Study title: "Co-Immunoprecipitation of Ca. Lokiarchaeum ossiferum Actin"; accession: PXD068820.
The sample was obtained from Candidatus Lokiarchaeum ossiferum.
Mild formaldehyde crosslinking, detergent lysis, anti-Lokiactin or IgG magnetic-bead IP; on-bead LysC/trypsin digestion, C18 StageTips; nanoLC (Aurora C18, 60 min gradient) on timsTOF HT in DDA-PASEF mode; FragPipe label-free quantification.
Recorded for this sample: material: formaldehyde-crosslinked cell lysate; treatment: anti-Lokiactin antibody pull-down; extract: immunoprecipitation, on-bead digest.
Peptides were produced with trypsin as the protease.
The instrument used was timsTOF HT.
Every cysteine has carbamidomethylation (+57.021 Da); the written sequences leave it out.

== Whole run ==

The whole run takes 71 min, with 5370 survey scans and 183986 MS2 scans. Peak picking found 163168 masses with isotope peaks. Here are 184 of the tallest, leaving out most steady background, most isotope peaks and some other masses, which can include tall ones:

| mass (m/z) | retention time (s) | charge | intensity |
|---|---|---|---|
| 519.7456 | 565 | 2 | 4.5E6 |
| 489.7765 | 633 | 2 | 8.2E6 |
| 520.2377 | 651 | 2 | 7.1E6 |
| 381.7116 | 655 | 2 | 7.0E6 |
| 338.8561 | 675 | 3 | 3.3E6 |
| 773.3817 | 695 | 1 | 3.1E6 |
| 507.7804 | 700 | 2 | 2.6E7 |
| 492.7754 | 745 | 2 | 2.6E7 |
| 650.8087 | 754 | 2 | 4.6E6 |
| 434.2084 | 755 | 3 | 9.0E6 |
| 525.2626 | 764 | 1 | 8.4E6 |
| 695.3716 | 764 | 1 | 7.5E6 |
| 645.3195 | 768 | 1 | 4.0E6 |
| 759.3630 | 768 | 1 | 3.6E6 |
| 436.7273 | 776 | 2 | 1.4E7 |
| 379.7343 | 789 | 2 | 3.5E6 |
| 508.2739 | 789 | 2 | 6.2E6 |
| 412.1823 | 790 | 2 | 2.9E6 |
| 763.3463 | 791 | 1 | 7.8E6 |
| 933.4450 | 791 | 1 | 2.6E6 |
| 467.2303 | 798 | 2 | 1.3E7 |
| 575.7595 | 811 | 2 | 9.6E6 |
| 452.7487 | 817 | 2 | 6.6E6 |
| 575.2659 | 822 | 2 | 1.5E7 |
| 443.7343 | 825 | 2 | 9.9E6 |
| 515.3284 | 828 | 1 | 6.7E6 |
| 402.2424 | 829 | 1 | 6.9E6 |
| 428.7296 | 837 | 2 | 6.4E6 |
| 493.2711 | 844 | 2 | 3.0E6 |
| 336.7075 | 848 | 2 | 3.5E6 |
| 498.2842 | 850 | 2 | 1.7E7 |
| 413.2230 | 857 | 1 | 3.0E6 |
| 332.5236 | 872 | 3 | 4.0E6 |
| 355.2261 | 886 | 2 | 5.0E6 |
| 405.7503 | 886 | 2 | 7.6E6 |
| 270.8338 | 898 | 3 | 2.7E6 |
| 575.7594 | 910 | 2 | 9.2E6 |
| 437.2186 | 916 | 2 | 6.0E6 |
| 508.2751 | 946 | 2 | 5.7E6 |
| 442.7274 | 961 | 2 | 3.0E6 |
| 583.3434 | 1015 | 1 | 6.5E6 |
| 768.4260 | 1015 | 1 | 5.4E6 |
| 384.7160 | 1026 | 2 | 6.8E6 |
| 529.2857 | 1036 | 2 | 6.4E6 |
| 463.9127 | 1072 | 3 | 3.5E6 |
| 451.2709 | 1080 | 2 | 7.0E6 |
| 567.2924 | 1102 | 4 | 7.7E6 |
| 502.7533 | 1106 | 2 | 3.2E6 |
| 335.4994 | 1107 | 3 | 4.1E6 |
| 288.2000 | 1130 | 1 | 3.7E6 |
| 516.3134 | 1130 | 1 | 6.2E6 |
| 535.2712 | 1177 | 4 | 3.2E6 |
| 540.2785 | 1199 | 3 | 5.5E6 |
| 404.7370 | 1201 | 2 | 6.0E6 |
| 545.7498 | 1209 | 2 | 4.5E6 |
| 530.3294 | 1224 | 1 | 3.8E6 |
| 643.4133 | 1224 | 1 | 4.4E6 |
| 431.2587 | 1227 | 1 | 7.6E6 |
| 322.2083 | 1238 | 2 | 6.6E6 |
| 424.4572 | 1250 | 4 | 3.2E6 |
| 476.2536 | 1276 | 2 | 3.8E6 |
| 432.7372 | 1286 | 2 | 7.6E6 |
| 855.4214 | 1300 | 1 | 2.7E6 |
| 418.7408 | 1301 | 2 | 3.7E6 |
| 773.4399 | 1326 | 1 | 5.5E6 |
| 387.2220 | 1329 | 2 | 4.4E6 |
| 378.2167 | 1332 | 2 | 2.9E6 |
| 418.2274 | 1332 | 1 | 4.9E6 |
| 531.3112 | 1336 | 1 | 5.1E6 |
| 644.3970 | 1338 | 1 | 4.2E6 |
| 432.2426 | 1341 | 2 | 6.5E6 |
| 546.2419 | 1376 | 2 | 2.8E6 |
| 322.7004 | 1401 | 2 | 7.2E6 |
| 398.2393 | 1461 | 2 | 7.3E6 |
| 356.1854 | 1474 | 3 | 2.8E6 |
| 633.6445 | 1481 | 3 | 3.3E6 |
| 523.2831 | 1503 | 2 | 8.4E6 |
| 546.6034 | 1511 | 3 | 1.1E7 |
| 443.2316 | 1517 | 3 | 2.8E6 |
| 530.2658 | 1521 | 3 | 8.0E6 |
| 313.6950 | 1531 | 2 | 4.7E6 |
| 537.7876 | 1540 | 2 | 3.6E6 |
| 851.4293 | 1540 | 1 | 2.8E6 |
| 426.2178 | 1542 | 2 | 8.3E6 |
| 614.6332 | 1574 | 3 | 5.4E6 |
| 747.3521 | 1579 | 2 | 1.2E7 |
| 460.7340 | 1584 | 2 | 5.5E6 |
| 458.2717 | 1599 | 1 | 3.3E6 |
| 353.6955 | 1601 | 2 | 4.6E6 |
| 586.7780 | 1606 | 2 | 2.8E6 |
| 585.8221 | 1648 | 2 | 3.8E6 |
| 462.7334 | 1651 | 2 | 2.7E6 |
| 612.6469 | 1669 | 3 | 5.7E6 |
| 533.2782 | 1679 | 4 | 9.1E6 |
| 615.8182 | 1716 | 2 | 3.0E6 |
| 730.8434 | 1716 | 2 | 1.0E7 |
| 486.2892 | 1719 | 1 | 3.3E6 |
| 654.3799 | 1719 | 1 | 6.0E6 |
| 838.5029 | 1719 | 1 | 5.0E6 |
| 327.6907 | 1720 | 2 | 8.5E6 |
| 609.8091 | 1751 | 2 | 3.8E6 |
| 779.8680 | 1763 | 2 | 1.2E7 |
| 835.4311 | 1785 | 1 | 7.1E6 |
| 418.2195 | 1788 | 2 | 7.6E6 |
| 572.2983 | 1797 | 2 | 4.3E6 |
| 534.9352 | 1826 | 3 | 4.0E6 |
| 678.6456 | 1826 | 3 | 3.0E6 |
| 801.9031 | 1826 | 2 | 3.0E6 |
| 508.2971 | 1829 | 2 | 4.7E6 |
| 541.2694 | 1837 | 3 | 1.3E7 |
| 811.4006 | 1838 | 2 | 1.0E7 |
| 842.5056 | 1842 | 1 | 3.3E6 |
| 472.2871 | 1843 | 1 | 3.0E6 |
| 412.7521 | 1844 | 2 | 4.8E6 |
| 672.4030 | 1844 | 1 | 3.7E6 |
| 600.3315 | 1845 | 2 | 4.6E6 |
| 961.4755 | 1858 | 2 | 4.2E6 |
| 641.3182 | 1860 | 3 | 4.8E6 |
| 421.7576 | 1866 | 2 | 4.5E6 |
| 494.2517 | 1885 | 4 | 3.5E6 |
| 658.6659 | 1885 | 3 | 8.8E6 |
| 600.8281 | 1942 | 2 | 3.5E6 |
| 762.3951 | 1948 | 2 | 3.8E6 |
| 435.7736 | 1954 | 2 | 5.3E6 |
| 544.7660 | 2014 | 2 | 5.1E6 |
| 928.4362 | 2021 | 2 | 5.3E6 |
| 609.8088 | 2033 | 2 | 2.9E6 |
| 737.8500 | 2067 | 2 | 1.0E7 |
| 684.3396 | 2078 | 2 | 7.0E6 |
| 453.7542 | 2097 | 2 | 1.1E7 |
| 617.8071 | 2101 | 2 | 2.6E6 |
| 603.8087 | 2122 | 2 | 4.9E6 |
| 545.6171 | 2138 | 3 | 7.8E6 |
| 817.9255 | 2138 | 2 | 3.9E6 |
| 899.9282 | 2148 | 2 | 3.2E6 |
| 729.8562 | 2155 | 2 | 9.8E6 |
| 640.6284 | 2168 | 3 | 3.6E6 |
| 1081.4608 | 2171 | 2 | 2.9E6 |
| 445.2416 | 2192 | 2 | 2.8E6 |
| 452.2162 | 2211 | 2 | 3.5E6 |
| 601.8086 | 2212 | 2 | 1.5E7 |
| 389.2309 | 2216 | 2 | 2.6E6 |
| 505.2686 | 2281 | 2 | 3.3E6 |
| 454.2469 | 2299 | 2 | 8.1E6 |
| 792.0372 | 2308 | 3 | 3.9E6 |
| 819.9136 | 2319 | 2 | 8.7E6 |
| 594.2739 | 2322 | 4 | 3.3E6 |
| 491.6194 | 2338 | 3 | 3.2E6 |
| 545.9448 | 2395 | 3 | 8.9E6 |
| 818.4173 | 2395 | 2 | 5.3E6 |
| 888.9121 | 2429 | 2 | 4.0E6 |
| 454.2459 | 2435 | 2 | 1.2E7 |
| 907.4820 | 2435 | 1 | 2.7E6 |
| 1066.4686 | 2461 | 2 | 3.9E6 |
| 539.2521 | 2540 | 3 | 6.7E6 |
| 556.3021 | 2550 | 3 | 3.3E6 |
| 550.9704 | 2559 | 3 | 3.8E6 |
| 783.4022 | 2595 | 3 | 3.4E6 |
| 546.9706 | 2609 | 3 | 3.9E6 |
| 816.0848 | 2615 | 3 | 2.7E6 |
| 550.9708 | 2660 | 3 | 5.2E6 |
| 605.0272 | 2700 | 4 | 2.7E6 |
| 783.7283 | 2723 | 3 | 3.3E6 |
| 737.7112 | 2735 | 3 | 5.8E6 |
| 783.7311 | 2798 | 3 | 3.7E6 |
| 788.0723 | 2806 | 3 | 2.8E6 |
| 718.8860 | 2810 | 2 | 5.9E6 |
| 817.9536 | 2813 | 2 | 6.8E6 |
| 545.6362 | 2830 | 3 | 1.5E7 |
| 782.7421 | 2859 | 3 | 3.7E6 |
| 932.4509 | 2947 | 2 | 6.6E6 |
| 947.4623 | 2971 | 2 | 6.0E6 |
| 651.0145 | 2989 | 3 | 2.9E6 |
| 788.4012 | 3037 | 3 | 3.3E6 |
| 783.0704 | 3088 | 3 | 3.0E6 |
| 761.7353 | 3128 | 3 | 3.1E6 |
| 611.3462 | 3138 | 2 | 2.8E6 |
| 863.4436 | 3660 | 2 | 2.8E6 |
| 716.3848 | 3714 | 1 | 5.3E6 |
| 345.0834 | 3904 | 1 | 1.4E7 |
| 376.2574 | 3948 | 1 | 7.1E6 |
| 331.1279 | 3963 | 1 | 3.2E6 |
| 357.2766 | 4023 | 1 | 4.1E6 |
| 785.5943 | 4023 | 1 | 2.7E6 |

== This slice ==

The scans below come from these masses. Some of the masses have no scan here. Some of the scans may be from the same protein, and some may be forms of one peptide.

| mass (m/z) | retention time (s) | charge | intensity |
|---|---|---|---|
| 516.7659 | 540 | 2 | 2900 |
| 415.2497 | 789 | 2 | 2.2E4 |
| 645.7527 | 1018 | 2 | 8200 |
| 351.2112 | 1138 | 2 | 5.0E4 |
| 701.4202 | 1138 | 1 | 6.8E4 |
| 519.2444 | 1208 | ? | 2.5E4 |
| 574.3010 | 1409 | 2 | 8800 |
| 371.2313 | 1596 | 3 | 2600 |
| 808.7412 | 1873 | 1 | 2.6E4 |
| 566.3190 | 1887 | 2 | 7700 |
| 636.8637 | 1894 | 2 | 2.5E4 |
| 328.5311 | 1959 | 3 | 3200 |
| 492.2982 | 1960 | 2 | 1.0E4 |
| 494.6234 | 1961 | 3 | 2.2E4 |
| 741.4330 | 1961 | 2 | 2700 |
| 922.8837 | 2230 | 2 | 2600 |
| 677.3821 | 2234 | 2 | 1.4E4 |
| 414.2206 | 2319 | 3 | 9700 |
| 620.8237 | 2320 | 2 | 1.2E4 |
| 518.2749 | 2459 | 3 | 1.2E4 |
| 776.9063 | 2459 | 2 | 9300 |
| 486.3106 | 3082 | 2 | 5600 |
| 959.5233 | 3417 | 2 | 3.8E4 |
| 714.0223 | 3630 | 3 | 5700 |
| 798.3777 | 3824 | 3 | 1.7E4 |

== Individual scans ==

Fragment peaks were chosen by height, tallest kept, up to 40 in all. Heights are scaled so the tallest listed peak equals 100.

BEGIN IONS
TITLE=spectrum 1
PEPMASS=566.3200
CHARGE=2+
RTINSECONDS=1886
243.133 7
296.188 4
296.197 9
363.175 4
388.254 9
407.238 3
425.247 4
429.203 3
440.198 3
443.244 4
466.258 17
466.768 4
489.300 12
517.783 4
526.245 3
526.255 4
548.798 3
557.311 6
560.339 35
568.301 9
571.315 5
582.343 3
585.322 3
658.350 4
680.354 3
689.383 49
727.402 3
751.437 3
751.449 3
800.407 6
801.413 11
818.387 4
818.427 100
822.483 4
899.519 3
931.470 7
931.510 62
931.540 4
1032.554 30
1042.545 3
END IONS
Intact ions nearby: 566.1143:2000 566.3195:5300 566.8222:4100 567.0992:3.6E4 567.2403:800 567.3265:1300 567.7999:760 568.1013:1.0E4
Annotation: 243.13 (internal IE) | 296.20 (b3-H2O+) | 388.25 (y3+) | 443.24 (b4+) | 466.26 (y8++) | 489.30 (y4+) | 557.31 (precursor-H2O++) | 560.34 (y5+) | 689.38 (y6+) | 800.41 (y7-H2O+) | 818.43 (y7+) | 931.51 (y8+) | 1032.55 (y9+)
Sequence: VTIEEATLQK (very high)
Source protein: 50S ribosomal protein L24 (NEF87_003557, A0ABY6HY79)

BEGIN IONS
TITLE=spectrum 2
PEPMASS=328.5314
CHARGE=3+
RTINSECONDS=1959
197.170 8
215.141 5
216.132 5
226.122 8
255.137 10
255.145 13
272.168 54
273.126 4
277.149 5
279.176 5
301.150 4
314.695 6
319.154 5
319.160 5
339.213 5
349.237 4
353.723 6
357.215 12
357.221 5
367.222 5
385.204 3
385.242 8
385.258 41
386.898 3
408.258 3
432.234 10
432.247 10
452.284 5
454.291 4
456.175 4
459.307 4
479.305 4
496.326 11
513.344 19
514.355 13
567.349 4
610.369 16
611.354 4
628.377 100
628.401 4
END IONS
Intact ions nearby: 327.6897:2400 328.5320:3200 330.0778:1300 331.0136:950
Annotation: 215.14 (a2+) | 255.15 (y2-NH3+) | 272.17 (y2+) | 314.70 (y5++) | 357.22 (internal IDK) | 385.26 (y3+) | 496.33 (y4-NH3+) | 513.34 (y4+) | 610.37 (y5-H2O+) | 611.35 (y5-NH3+) | 628.38 (y5+)
Sequence: ELIDKLPR (high)
Source protein: Uncharacterized protein (NEF87_001187, A0ABY6HR78)

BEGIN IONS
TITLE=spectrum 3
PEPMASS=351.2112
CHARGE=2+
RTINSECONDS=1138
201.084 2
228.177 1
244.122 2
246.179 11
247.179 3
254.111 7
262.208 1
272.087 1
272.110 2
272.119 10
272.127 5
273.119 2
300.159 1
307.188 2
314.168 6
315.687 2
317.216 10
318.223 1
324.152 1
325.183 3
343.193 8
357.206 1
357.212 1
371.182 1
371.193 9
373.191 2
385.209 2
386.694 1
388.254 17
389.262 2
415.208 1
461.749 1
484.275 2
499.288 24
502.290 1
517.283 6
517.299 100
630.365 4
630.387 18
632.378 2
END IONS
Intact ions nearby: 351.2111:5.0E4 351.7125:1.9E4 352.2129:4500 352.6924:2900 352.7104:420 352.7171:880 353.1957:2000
Annotation: 201.08 (internal EA) | 246.18 (y2+) | 314.17 (b3+) | 317.22 (y3+) | 357.21 (a4+) | 371.19 (internal EAAV) | 385.21 (b4+) | 388.25 (y4+) | 499.29 (y5-H2O+) | 517.30 (y5+) | 630.39 (y6+)
Sequence: AIEAAVK (high)
Source protein: Uncharacterized protein (NEF87_001187, A0ABY6HR78)

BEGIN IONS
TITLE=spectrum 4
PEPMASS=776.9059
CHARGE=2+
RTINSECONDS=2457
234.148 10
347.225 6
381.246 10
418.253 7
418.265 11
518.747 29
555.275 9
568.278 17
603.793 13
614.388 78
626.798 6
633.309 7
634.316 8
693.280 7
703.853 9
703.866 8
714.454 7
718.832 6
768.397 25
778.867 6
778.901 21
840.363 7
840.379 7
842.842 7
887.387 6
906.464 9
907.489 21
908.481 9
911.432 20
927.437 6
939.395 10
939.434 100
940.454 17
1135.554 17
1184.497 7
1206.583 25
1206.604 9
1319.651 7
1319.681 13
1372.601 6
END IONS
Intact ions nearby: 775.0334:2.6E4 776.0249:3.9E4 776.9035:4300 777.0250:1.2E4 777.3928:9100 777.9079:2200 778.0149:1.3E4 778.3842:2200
Annotation: 234.15 (y2+) | 347.23 (y3+) | 381.25 (internal PVAI) | 418.27 (y4+) | 518.75 (b9++) | 568.28 (b10++) | 603.79 (b11++) | 614.39 (y6+) | 703.85 (b13++) | 768.40 (precursor-NH3++) | 840.36 (b7+) | 911.43 (a8+) | 939.43 (b8+) | 1135.55 (b10+) | 1206.58 (b11+) | 1319.68 (b12+)
Sequence: RDGSNYFVPVAISK (very high)
Source protein: 50S ribosomal protein L24 (NEF87_003557, A0ABY6HY79)

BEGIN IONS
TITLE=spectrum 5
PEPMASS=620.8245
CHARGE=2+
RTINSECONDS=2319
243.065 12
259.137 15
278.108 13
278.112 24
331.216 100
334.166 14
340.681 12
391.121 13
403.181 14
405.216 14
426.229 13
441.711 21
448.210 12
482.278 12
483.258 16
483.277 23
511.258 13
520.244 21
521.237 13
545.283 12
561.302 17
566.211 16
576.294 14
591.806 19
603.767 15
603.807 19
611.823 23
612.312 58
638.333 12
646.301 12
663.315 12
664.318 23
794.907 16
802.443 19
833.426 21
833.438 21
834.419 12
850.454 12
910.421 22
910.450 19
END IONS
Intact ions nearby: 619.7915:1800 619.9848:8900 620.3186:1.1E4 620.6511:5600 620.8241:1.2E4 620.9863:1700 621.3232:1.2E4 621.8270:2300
Annotation: 278.11 (b2+) | 331.22 (y2+) | 340.68 (y5++) | 482.28 (y8++) | 561.30 (b5+) | 576.29 (y4-NH3+) | 611.82 (precursor-H2O++) | 612.31 (precursor-NH3++) | 663.32 (y5-NH3+) | 833.43 (y7-NH3+) | 850.45 (y7+) | 910.42 (b8+)
Sequence: YNIGLSFDRR (high)
Source protein: Uncharacterized protein (NEF87_002529, A0ABY6HUV7)

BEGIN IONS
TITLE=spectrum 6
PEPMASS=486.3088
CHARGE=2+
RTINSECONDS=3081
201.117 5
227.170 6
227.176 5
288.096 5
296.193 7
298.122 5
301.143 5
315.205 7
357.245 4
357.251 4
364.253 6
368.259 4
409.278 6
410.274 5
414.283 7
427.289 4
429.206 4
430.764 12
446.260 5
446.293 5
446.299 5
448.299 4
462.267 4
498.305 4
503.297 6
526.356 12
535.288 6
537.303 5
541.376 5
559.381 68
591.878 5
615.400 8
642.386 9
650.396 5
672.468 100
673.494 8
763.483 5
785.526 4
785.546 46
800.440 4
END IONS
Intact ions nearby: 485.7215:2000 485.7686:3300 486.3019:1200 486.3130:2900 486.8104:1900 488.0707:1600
Annotation: 227.18 (internal LI) | 427.29 (internal LILS) | 446.30 (y4+) | 541.38 (y5-H2O+) | 559.38 (y5+) | 672.47 (y6+) | 785.55 (y7+)
Sequence: GELILSLVK (very high)
Source protein: GTP-binding protein (NEF87_000693, A0ABY6HLM2)

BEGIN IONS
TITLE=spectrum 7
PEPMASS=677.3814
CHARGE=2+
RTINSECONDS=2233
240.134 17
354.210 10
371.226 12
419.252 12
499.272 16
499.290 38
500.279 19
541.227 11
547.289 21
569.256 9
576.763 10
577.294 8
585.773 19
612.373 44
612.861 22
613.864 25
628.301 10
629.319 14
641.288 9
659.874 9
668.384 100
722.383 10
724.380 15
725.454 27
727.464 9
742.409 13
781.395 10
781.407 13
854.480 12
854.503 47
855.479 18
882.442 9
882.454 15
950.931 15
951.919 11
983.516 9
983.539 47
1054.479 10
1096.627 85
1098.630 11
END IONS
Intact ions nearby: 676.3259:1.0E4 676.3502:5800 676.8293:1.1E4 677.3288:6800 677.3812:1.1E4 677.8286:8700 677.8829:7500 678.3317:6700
Annotation: 240.13 (b2-H2O+) | 371.23 (b3+) | 499.29 (y5+) | 500.28 (b4+) | 547.29 (b10-NH3++) | 612.37 (y6+) | 612.86 (y11++) | 629.32 (b5+) | 668.38 (precursor-H2O++) | 724.38 (b6-H2O+) | 725.45 (y7+) | 742.41 (b6+) | 854.50 (y8+) | 855.48 (b7+) | 983.54 (y9+) | 1096.63 (y10+)
Sequence: EKLEEILPTGPK (very high)
Source protein: 50S ribosomal protein L24 (NEF87_003557, A0ABY6HY79)

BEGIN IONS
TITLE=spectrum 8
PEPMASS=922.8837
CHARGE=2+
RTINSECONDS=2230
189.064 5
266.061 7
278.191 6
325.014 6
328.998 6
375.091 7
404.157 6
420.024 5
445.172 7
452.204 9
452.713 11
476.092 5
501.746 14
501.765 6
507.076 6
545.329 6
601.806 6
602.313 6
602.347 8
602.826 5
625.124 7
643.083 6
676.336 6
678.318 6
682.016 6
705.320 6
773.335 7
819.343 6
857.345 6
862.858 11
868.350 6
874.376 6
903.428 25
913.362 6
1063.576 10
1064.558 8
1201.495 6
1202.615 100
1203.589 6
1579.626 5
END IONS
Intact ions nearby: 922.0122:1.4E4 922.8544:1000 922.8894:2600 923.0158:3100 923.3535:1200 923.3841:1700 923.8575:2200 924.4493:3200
Annotation: -
Sequence: unidentified

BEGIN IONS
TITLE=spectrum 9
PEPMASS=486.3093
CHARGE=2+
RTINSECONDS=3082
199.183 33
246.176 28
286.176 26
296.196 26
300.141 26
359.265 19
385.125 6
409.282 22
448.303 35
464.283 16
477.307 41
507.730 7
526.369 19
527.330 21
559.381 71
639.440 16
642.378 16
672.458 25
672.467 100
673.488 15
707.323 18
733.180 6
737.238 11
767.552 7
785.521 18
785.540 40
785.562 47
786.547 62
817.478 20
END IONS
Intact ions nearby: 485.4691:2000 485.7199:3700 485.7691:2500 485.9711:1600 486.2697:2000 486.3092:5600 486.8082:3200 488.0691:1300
Same precursor as scan 6 and at about the same time. Shared peaks include that scan's y5+, y6+ and y7+.
Annotation: 359.27 (y3+) | 477.31 (precursor-H2O++) | 559.38 (y5+) | 672.47 (y6+) | 767.55 (y7-H2O+) | 785.54 (y7+)
Sequence: GELILSLVK (very high)
Source protein: GTP-binding protein (NEF87_000693, A0ABY6HLM2)

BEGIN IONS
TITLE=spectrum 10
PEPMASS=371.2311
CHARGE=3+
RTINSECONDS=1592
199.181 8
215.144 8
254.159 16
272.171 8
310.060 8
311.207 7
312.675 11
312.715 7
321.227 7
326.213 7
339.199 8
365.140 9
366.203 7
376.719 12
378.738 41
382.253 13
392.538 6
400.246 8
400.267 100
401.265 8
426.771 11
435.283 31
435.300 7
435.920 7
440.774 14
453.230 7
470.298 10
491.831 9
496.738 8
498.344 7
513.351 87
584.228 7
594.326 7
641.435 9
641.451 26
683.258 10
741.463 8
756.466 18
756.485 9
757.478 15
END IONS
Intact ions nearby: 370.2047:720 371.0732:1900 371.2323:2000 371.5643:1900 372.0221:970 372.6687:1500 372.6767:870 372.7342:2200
Against scan 2, this peptide measures about 128.10 Da heavier. Moved by the same mass, divided by the ion's charge: scan 2's y2+ to 400.27 (y3+ here), y3+ to 513.35 (y4+ here), y4+ to 641.45 (y5+ here), y5+ to 756.47 (y6+ here), y5++ to 378.74 (y6++ here).
Annotation: 254.16 (internal PR) | 312.72 (y5-NH3++) | 321.23 (y5++) | 378.74 (y6++) | 400.27 (y3+) | 426.77 (y7-NH3++) | 435.28 (y7++) | 453.23 (b4-H2O+) | 470.30 (internal LIDK) | 491.83 (y8++) | 513.35 (y4+) | 641.45 (y5+) | 756.47 (y6+)
Sequence: ELIDKLPRK (very high)
Source protein: Uncharacterized protein (NEF87_001187, A0ABY6HR78)

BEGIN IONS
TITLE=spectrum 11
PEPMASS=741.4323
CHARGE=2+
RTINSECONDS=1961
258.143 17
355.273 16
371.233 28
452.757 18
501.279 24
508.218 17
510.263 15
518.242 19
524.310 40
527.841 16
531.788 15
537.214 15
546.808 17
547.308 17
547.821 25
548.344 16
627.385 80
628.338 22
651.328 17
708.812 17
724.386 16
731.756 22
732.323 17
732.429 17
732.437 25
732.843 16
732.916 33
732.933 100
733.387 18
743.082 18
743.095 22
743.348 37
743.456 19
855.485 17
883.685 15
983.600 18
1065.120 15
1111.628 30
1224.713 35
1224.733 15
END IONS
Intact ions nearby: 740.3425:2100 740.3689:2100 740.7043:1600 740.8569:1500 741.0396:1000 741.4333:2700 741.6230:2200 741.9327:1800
Against scan 7, the neutral mass is about 128.10 Da heavier. Shared peaks include scan 7's b3+ and b7+. Shifted by that mass: scan 7's y5+ to 627.39 (y6+ here), y9+ to 1111.63 (y10+ here), y10+ to 1224.71 (y11+ here).
Annotation: 258.14 (b2+) | 371.23 (b3+) | 546.81 (b10-H2O++) | 547.31 (y10-H2O++) | 627.39 (y6+) | 724.39 (b6-H2O+) | 732.43 (precursor-H2O++) | 732.92 (precursor-NH3++) | 855.49 (b7+) | 1111.63 (y10+) | 1224.71 (y11+)
Sequence: EKLEEILPTGPKK (high)
Source protein: 50S ribosomal protein L24 (NEF87_003557, A0ABY6HY79)

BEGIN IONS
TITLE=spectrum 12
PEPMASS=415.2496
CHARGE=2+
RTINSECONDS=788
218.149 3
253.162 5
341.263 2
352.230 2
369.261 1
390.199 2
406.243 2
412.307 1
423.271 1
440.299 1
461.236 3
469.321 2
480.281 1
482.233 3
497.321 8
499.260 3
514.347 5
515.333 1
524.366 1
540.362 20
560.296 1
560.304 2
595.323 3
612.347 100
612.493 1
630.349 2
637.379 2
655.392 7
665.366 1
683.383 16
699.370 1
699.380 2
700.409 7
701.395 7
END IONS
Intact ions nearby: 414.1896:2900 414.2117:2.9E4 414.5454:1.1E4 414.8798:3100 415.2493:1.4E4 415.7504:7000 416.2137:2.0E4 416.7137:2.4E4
Annotation: 218.15 (y2+) | 341.26 (a3+) | 369.26 (b3+) | 390.20 (y4+) | 406.24 (precursor-H2O++) | 412.31 (a4+) | 423.27 (b4-NH3+) | 440.30 (b4+) | 461.24 (y5+) | 497.32 (b5+) | 560.30 (y6+) | 595.32 (b6-NH3+) | 612.35 (b6+) | 655.39 (a7+) | 683.38 (b7+) | 699.38 (y7-NH3+)
Sequence: IRVAGDAK (very high)
Source protein: Uncharacterized protein (NEF87_001187, A0ABY6HR78)

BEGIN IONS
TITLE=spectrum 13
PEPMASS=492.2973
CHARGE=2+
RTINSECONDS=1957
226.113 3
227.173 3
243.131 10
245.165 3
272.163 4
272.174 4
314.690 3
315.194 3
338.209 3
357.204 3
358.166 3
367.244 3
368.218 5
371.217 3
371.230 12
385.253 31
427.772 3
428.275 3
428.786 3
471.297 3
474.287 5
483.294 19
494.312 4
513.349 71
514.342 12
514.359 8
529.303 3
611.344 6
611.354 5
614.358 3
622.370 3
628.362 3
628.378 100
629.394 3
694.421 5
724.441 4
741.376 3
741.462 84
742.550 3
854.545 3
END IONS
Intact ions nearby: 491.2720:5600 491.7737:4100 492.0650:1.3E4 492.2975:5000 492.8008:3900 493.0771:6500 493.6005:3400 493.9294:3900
Same neutral mass as scan 2, in a different charge state and at about the same time. Recurring here: scan 2's y2+, y3+, y4+, y5+ and y5++.
Annotation: 227.17 (internal LI) | 243.13 (b2+) | 272.17 (y2+) | 314.69 (y5++) | 338.21 (b3-H2O+) | 367.24 (y3-H2O+) | 371.23 (y6++) | 385.25 (y3+) | 427.77 (y7++) | 483.29 (precursor-H2O++) | 513.35 (y4+) | 611.35 (y5-NH3+) | 628.38 (y5+) | 694.42 (b6-H2O+) | 724.44 (y6-NH3+) | 741.46 (y6+) | 854.55 (y7+)
Sequence: ELIDKLPR (very high)
Source protein: Uncharacterized protein (NEF87_001187, A0ABY6HR78)

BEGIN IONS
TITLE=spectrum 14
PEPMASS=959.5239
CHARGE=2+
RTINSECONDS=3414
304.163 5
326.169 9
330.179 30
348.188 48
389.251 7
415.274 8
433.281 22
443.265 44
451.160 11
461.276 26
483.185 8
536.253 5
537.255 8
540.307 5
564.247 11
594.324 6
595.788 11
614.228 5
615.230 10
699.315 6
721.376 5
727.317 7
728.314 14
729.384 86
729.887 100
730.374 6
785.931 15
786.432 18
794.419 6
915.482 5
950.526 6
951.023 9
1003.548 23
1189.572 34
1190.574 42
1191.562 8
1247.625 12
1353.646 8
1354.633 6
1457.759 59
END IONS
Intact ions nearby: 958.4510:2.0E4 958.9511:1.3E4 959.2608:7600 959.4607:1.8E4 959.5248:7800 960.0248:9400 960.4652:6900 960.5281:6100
Annotation: 326.17 (internal PLD) | 330.18 (b3-H2O+) | 348.19 (b3+) | 433.28 (a4+) | 443.27 (b4-H2O+) | 461.28 (b4+) | 594.32 (y5+) | 729.38 (y13++) | 729.89 (y13++ M+1) | 785.93 (y14++) | 786.43 (b7+) | 915.48 (b8+) | 1003.55 (y9+) | 1247.63 (y11+) | 1457.76 (y13+)
Sequence: VFTIPLDEPLQAQYGVK (high)
Source protein: 50S ribosomal protein L24 (NEF87_003557, A0ABY6HY79)

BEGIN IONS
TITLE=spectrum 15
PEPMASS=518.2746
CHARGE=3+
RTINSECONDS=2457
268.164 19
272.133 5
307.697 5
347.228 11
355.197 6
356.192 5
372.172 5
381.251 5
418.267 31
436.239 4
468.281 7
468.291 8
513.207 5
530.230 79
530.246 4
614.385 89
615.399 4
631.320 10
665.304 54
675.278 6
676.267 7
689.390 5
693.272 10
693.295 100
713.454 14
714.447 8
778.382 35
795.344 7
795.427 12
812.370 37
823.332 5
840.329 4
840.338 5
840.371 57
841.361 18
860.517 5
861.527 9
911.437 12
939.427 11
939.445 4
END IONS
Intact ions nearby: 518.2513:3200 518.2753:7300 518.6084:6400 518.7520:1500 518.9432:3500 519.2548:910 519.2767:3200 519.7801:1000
The same neutral mass as scan 4, at another charge and at about the same time. Shared peaks include that scan's b7+, b8+, y3+, y4+ and y6+.
Annotation: 268.16 (internal PVA) | 272.13 (b2+) | 307.70 (y6++) | 347.23 (y3+) | 381.25 (internal PVAI) | 418.27 (y4+) | 468.28 (internal PVAIS) | 513.21 (b5-NH3+) | 530.23 (b5+) | 614.39 (y6+) | 665.30 (a6+) | 675.28 (b6-H2O+) | 676.27 (b6-NH3+) | 693.30 (b6+) | 713.45 (y7+) | 812.37 (a7+) | 823.33 (b7-NH3+) | 840.37 (b7+) | 860.52 (y8+) | 911.44 (a8+) | 939.43 (b8+)
Sequence: RDGSNYFVPVAISK (very high)
Source protein: 50S ribosomal protein L24 (NEF87_003557, A0ABY6HY79)

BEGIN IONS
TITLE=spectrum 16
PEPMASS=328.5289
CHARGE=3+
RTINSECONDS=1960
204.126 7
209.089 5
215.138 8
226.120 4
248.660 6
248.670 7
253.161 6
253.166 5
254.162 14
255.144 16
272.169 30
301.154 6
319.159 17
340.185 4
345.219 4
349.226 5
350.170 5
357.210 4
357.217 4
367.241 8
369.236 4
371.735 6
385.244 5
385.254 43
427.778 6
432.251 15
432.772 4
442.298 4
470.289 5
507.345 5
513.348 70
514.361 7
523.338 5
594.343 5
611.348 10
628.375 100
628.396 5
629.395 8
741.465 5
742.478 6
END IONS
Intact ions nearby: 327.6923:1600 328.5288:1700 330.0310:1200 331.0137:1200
Same precursor as scan 2 and at about the same time. The peaks in common include scan 2's y2+, y3+, y4+ and y5+.
Annotation: 215.14 (a2+) | 254.16 (y2-H2O+) | 255.14 (y2-NH3+) | 272.17 (y2+) | 357.21 (internal IDK) | 367.24 (y3-H2O+) | 385.25 (y3+) | 427.78 (y7++) | 513.35 (y4+) | 611.35 (y5-NH3+) | 628.38 (y5+) | 741.47 (y6+)
Sequence: ELIDKLPR (high)
Source protein: Uncharacterized protein (NEF87_001187, A0ABY6HR78)

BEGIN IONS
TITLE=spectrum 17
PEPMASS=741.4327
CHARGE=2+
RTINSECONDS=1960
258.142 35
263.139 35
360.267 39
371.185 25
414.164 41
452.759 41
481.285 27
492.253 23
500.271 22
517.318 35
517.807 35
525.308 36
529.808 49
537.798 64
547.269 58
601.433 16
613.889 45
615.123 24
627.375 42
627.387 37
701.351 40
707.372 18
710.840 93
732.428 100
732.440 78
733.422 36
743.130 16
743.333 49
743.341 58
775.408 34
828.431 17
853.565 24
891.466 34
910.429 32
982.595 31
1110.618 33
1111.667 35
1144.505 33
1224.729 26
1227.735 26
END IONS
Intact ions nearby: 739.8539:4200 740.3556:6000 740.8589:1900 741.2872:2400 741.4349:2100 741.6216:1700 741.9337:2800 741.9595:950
The same precursor as scan 11 and at about the same time. Recurring here: scan 11's b2+, y6+ and y11+.
Annotation: 258.14 (b2+) | 500.27 (b4+) | 627.39 (y6+) | 732.43 (precursor-H2O++) | 853.57 (y8+) | 982.60 (y9+) | 1110.62 (b10+) | 1224.73 (y11+)
Sequence: EKLEEILPTGPKK (high)
Source protein: 50S ribosomal protein L24 (NEF87_003557, A0ABY6HY79)

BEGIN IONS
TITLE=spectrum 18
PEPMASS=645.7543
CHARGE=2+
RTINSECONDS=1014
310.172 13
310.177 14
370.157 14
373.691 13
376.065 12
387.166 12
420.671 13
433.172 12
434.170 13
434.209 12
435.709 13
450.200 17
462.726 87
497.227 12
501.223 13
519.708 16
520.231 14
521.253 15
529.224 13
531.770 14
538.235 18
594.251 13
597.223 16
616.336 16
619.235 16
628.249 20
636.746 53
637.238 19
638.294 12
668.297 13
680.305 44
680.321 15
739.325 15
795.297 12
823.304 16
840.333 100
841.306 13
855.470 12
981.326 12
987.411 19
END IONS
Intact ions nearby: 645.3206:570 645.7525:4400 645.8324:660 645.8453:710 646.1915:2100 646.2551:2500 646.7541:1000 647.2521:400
Annotation: 420.67 (y7++) | 433.17 (b4-H2O+) | 636.75 (precursor-H2O++) | 637.24 (precursor-NH3++) | 680.31 (y6+) | 823.30 (y7-NH3+) | 840.33 (y7+) | 987.41 (y8+)
Sequence: ESSFCSTCGQK (high)
Source protein: Zinc ribbon domain-containing protein (NEF87_004058, A0ABY6HW65)

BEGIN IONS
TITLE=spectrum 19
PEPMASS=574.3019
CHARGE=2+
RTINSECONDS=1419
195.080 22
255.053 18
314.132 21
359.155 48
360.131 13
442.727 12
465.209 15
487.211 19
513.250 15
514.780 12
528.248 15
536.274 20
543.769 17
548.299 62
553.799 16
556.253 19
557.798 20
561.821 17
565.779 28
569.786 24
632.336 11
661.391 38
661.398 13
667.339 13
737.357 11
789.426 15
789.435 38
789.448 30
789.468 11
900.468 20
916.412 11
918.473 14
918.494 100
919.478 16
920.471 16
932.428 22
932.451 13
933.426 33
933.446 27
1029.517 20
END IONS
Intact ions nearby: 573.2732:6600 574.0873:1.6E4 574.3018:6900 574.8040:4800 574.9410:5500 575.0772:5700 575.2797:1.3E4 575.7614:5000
Annotation: 359.16 (b3+) | 487.21 (b4+) | 514.78 (y9-H2O++) | 548.30 (y5+) | 565.78 (precursor-NH3++) | 661.39 (y6+) | 789.45 (y7+) | 900.47 (y8-H2O+) | 918.49 (y8+) | 1029.52 (y9-NH3+)
Sequence: TQEQLSNLSK (high)
Source protein: Alanine--tRNA ligase (NEF87_002176, A0ABY6HR42)

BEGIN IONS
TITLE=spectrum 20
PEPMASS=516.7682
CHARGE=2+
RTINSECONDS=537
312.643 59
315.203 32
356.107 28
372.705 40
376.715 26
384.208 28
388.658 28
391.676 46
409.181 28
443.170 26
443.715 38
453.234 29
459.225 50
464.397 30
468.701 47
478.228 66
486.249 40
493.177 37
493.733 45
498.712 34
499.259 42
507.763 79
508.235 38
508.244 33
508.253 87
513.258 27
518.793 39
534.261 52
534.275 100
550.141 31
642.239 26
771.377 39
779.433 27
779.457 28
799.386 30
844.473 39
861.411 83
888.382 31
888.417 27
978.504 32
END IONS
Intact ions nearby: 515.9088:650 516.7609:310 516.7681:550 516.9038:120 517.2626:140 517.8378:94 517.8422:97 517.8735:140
Annotation: 391.68 (b6-NH3++) | 443.72 (b7++) | 499.26 (y4+) | 507.76 (precursor-H2O++) | 508.25 (precursor-NH3++) | 534.26 (b4+) | 799.39 (b6+)
Sequence: RYVDHQSK (low)
Source protein: MPN domain-containing protein (NEF87_000841, A0ABY6HMB3), if the peptide is right

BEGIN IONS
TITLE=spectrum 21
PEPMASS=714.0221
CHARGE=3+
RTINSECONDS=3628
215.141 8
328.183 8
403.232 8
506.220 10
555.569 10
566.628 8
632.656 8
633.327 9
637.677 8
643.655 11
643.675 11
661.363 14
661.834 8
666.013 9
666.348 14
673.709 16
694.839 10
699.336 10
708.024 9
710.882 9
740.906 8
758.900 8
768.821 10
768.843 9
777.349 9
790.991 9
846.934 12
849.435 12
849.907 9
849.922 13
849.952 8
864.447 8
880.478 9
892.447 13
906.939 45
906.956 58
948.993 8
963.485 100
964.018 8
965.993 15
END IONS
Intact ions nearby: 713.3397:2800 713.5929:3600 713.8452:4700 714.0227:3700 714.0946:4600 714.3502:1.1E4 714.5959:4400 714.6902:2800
Annotation: 328.18 (b3+) | 666.35 (y5+) | 708.02 (precursor-H2O+++) | 710.88 (y11++) | 758.90 (y12-H2O++) | 849.44 (y13++) | 906.94 (y14++) | 963.49 (y15++)
Sequence: DVIDYNVHYLLEQYDIK (moderate)
Source protein: Uncharacterized protein (NEF87_002529, A0ABY6HUV7), if the peptide is right

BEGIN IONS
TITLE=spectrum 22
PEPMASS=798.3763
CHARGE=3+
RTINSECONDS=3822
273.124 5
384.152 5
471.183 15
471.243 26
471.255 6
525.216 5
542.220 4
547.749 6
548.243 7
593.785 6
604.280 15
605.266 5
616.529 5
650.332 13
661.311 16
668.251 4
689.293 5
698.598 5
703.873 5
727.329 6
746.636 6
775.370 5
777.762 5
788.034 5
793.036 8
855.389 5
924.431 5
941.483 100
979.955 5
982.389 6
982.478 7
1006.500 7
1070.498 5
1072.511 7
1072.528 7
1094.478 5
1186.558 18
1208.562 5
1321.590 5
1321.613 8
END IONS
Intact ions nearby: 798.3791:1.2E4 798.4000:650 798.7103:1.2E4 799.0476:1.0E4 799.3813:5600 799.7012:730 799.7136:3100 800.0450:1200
Annotation: -
Sequence: none found

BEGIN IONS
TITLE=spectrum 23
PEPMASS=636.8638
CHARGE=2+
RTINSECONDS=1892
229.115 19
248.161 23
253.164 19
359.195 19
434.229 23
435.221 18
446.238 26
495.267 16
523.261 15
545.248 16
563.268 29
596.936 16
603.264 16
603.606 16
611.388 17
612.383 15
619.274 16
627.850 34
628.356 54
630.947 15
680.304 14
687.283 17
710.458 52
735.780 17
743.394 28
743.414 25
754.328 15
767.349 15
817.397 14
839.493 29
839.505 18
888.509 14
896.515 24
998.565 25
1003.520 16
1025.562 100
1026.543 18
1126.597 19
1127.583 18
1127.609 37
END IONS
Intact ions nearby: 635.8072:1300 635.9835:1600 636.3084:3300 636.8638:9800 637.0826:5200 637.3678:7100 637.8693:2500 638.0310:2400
Annotation: 248.16 (y2+) | 253.16 (b2-NH3+) | 359.20 (y3-H2O+) | 434.23 (y4+) | 545.25 (y5-H2O+) | 563.27 (y5+) | 611.39 (b5+) | 627.85 (precursor-H2O++) | 628.36 (precursor-NH3++) | 710.46 (b6+) | 839.49 (b7+) | 888.51 (y8+) | 896.52 (b8+) | 1003.52 (y9+) | 1025.56 (b9+) | 1126.60 (b10+)
Sequence: IRDLLVEGETK (very high)
Source protein: Uncharacterized protein (NEF87_001187, A0ABY6HR78)

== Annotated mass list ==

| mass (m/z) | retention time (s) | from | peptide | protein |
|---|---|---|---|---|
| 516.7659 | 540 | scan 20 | RYVDHQSK (only a guess) | MPN domain-containing protein (A0ABY6HMB3), if the peptide is right |
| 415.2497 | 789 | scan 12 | IRVAGDAK | Uncharacterized protein (A0ABY6HR78) |
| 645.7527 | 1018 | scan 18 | ESSFCSTCGQK | Zinc ribbon domain-containing protein (A0ABY6HW65) |
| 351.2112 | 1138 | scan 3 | AIEAAVK | Uncharacterized protein (A0ABY6HR78) |
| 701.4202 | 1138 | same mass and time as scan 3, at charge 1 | AIEAAVK | Uncharacterized protein (A0ABY6HR78) |
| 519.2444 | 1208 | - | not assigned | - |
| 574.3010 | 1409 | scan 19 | TQEQLSNLSK | Alanine--tRNA ligase (A0ABY6HR42) |
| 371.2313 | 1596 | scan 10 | ELIDKLPRK | Uncharacterized protein (A0ABY6HR78) |
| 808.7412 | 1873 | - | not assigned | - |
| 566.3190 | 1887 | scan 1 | VTIEEATLQK | 50S ribosomal protein L24 (A0ABY6HY79) |
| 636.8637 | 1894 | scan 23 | IRDLLVEGETK | Uncharacterized protein (A0ABY6HR78) |
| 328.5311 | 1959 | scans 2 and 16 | ELIDKLPR | Uncharacterized protein (A0ABY6HR78) |
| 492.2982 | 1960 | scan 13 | ELIDKLPR | Uncharacterized protein (A0ABY6HR78) |
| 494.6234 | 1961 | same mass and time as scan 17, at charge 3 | EKLEEILPTGPKK | 50S ribosomal protein L24 (A0ABY6HY79) |
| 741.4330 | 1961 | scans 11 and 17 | EKLEEILPTGPKK | 50S ribosomal protein L24 (A0ABY6HY79) |
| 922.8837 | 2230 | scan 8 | not assigned | - |
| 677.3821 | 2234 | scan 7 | EKLEEILPTGPK | 50S ribosomal protein L24 (A0ABY6HY79) |
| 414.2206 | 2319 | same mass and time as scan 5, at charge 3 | YNIGLSFDRR | Uncharacterized protein (A0ABY6HUV7) |
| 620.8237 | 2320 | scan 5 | YNIGLSFDRR | Uncharacterized protein (A0ABY6HUV7) |
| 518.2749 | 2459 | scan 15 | RDGSNYFVPVAISK | 50S ribosomal protein L24 (A0ABY6HY79) |
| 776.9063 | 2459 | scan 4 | RDGSNYFVPVAISK | 50S ribosomal protein L24 (A0ABY6HY79) |
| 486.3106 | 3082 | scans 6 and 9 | GELILSLVK | GTP-binding protein (A0ABY6HLM2) |
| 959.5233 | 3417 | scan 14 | VFTIPLDEPLQAQYGVK | 50S ribosomal protein L24 (A0ABY6HY79) |
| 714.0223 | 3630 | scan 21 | DVIDYNVHYLLEQYDIK (uncertain) | Uncharacterized protein (A0ABY6HUV7), if the peptide is right |
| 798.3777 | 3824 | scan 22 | not assigned | - |

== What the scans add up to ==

- Scans 1, 4, 7, 11, 14, 15 and 17: 5 peptides of 50S ribosomal protein L24 (NEF87_003557, A0ABY6HY79). These scans cover residues 26-42, 76-99 and 127-139 of its 144 residues.
- Scans 2, 3, 10, 12, 13, 16 and 23: 5 peptides of Uncharacterized protein (NEF87_001187, A0ABY6HR78). These scans cover residues 25-43 and 53-68 of its 88 residues.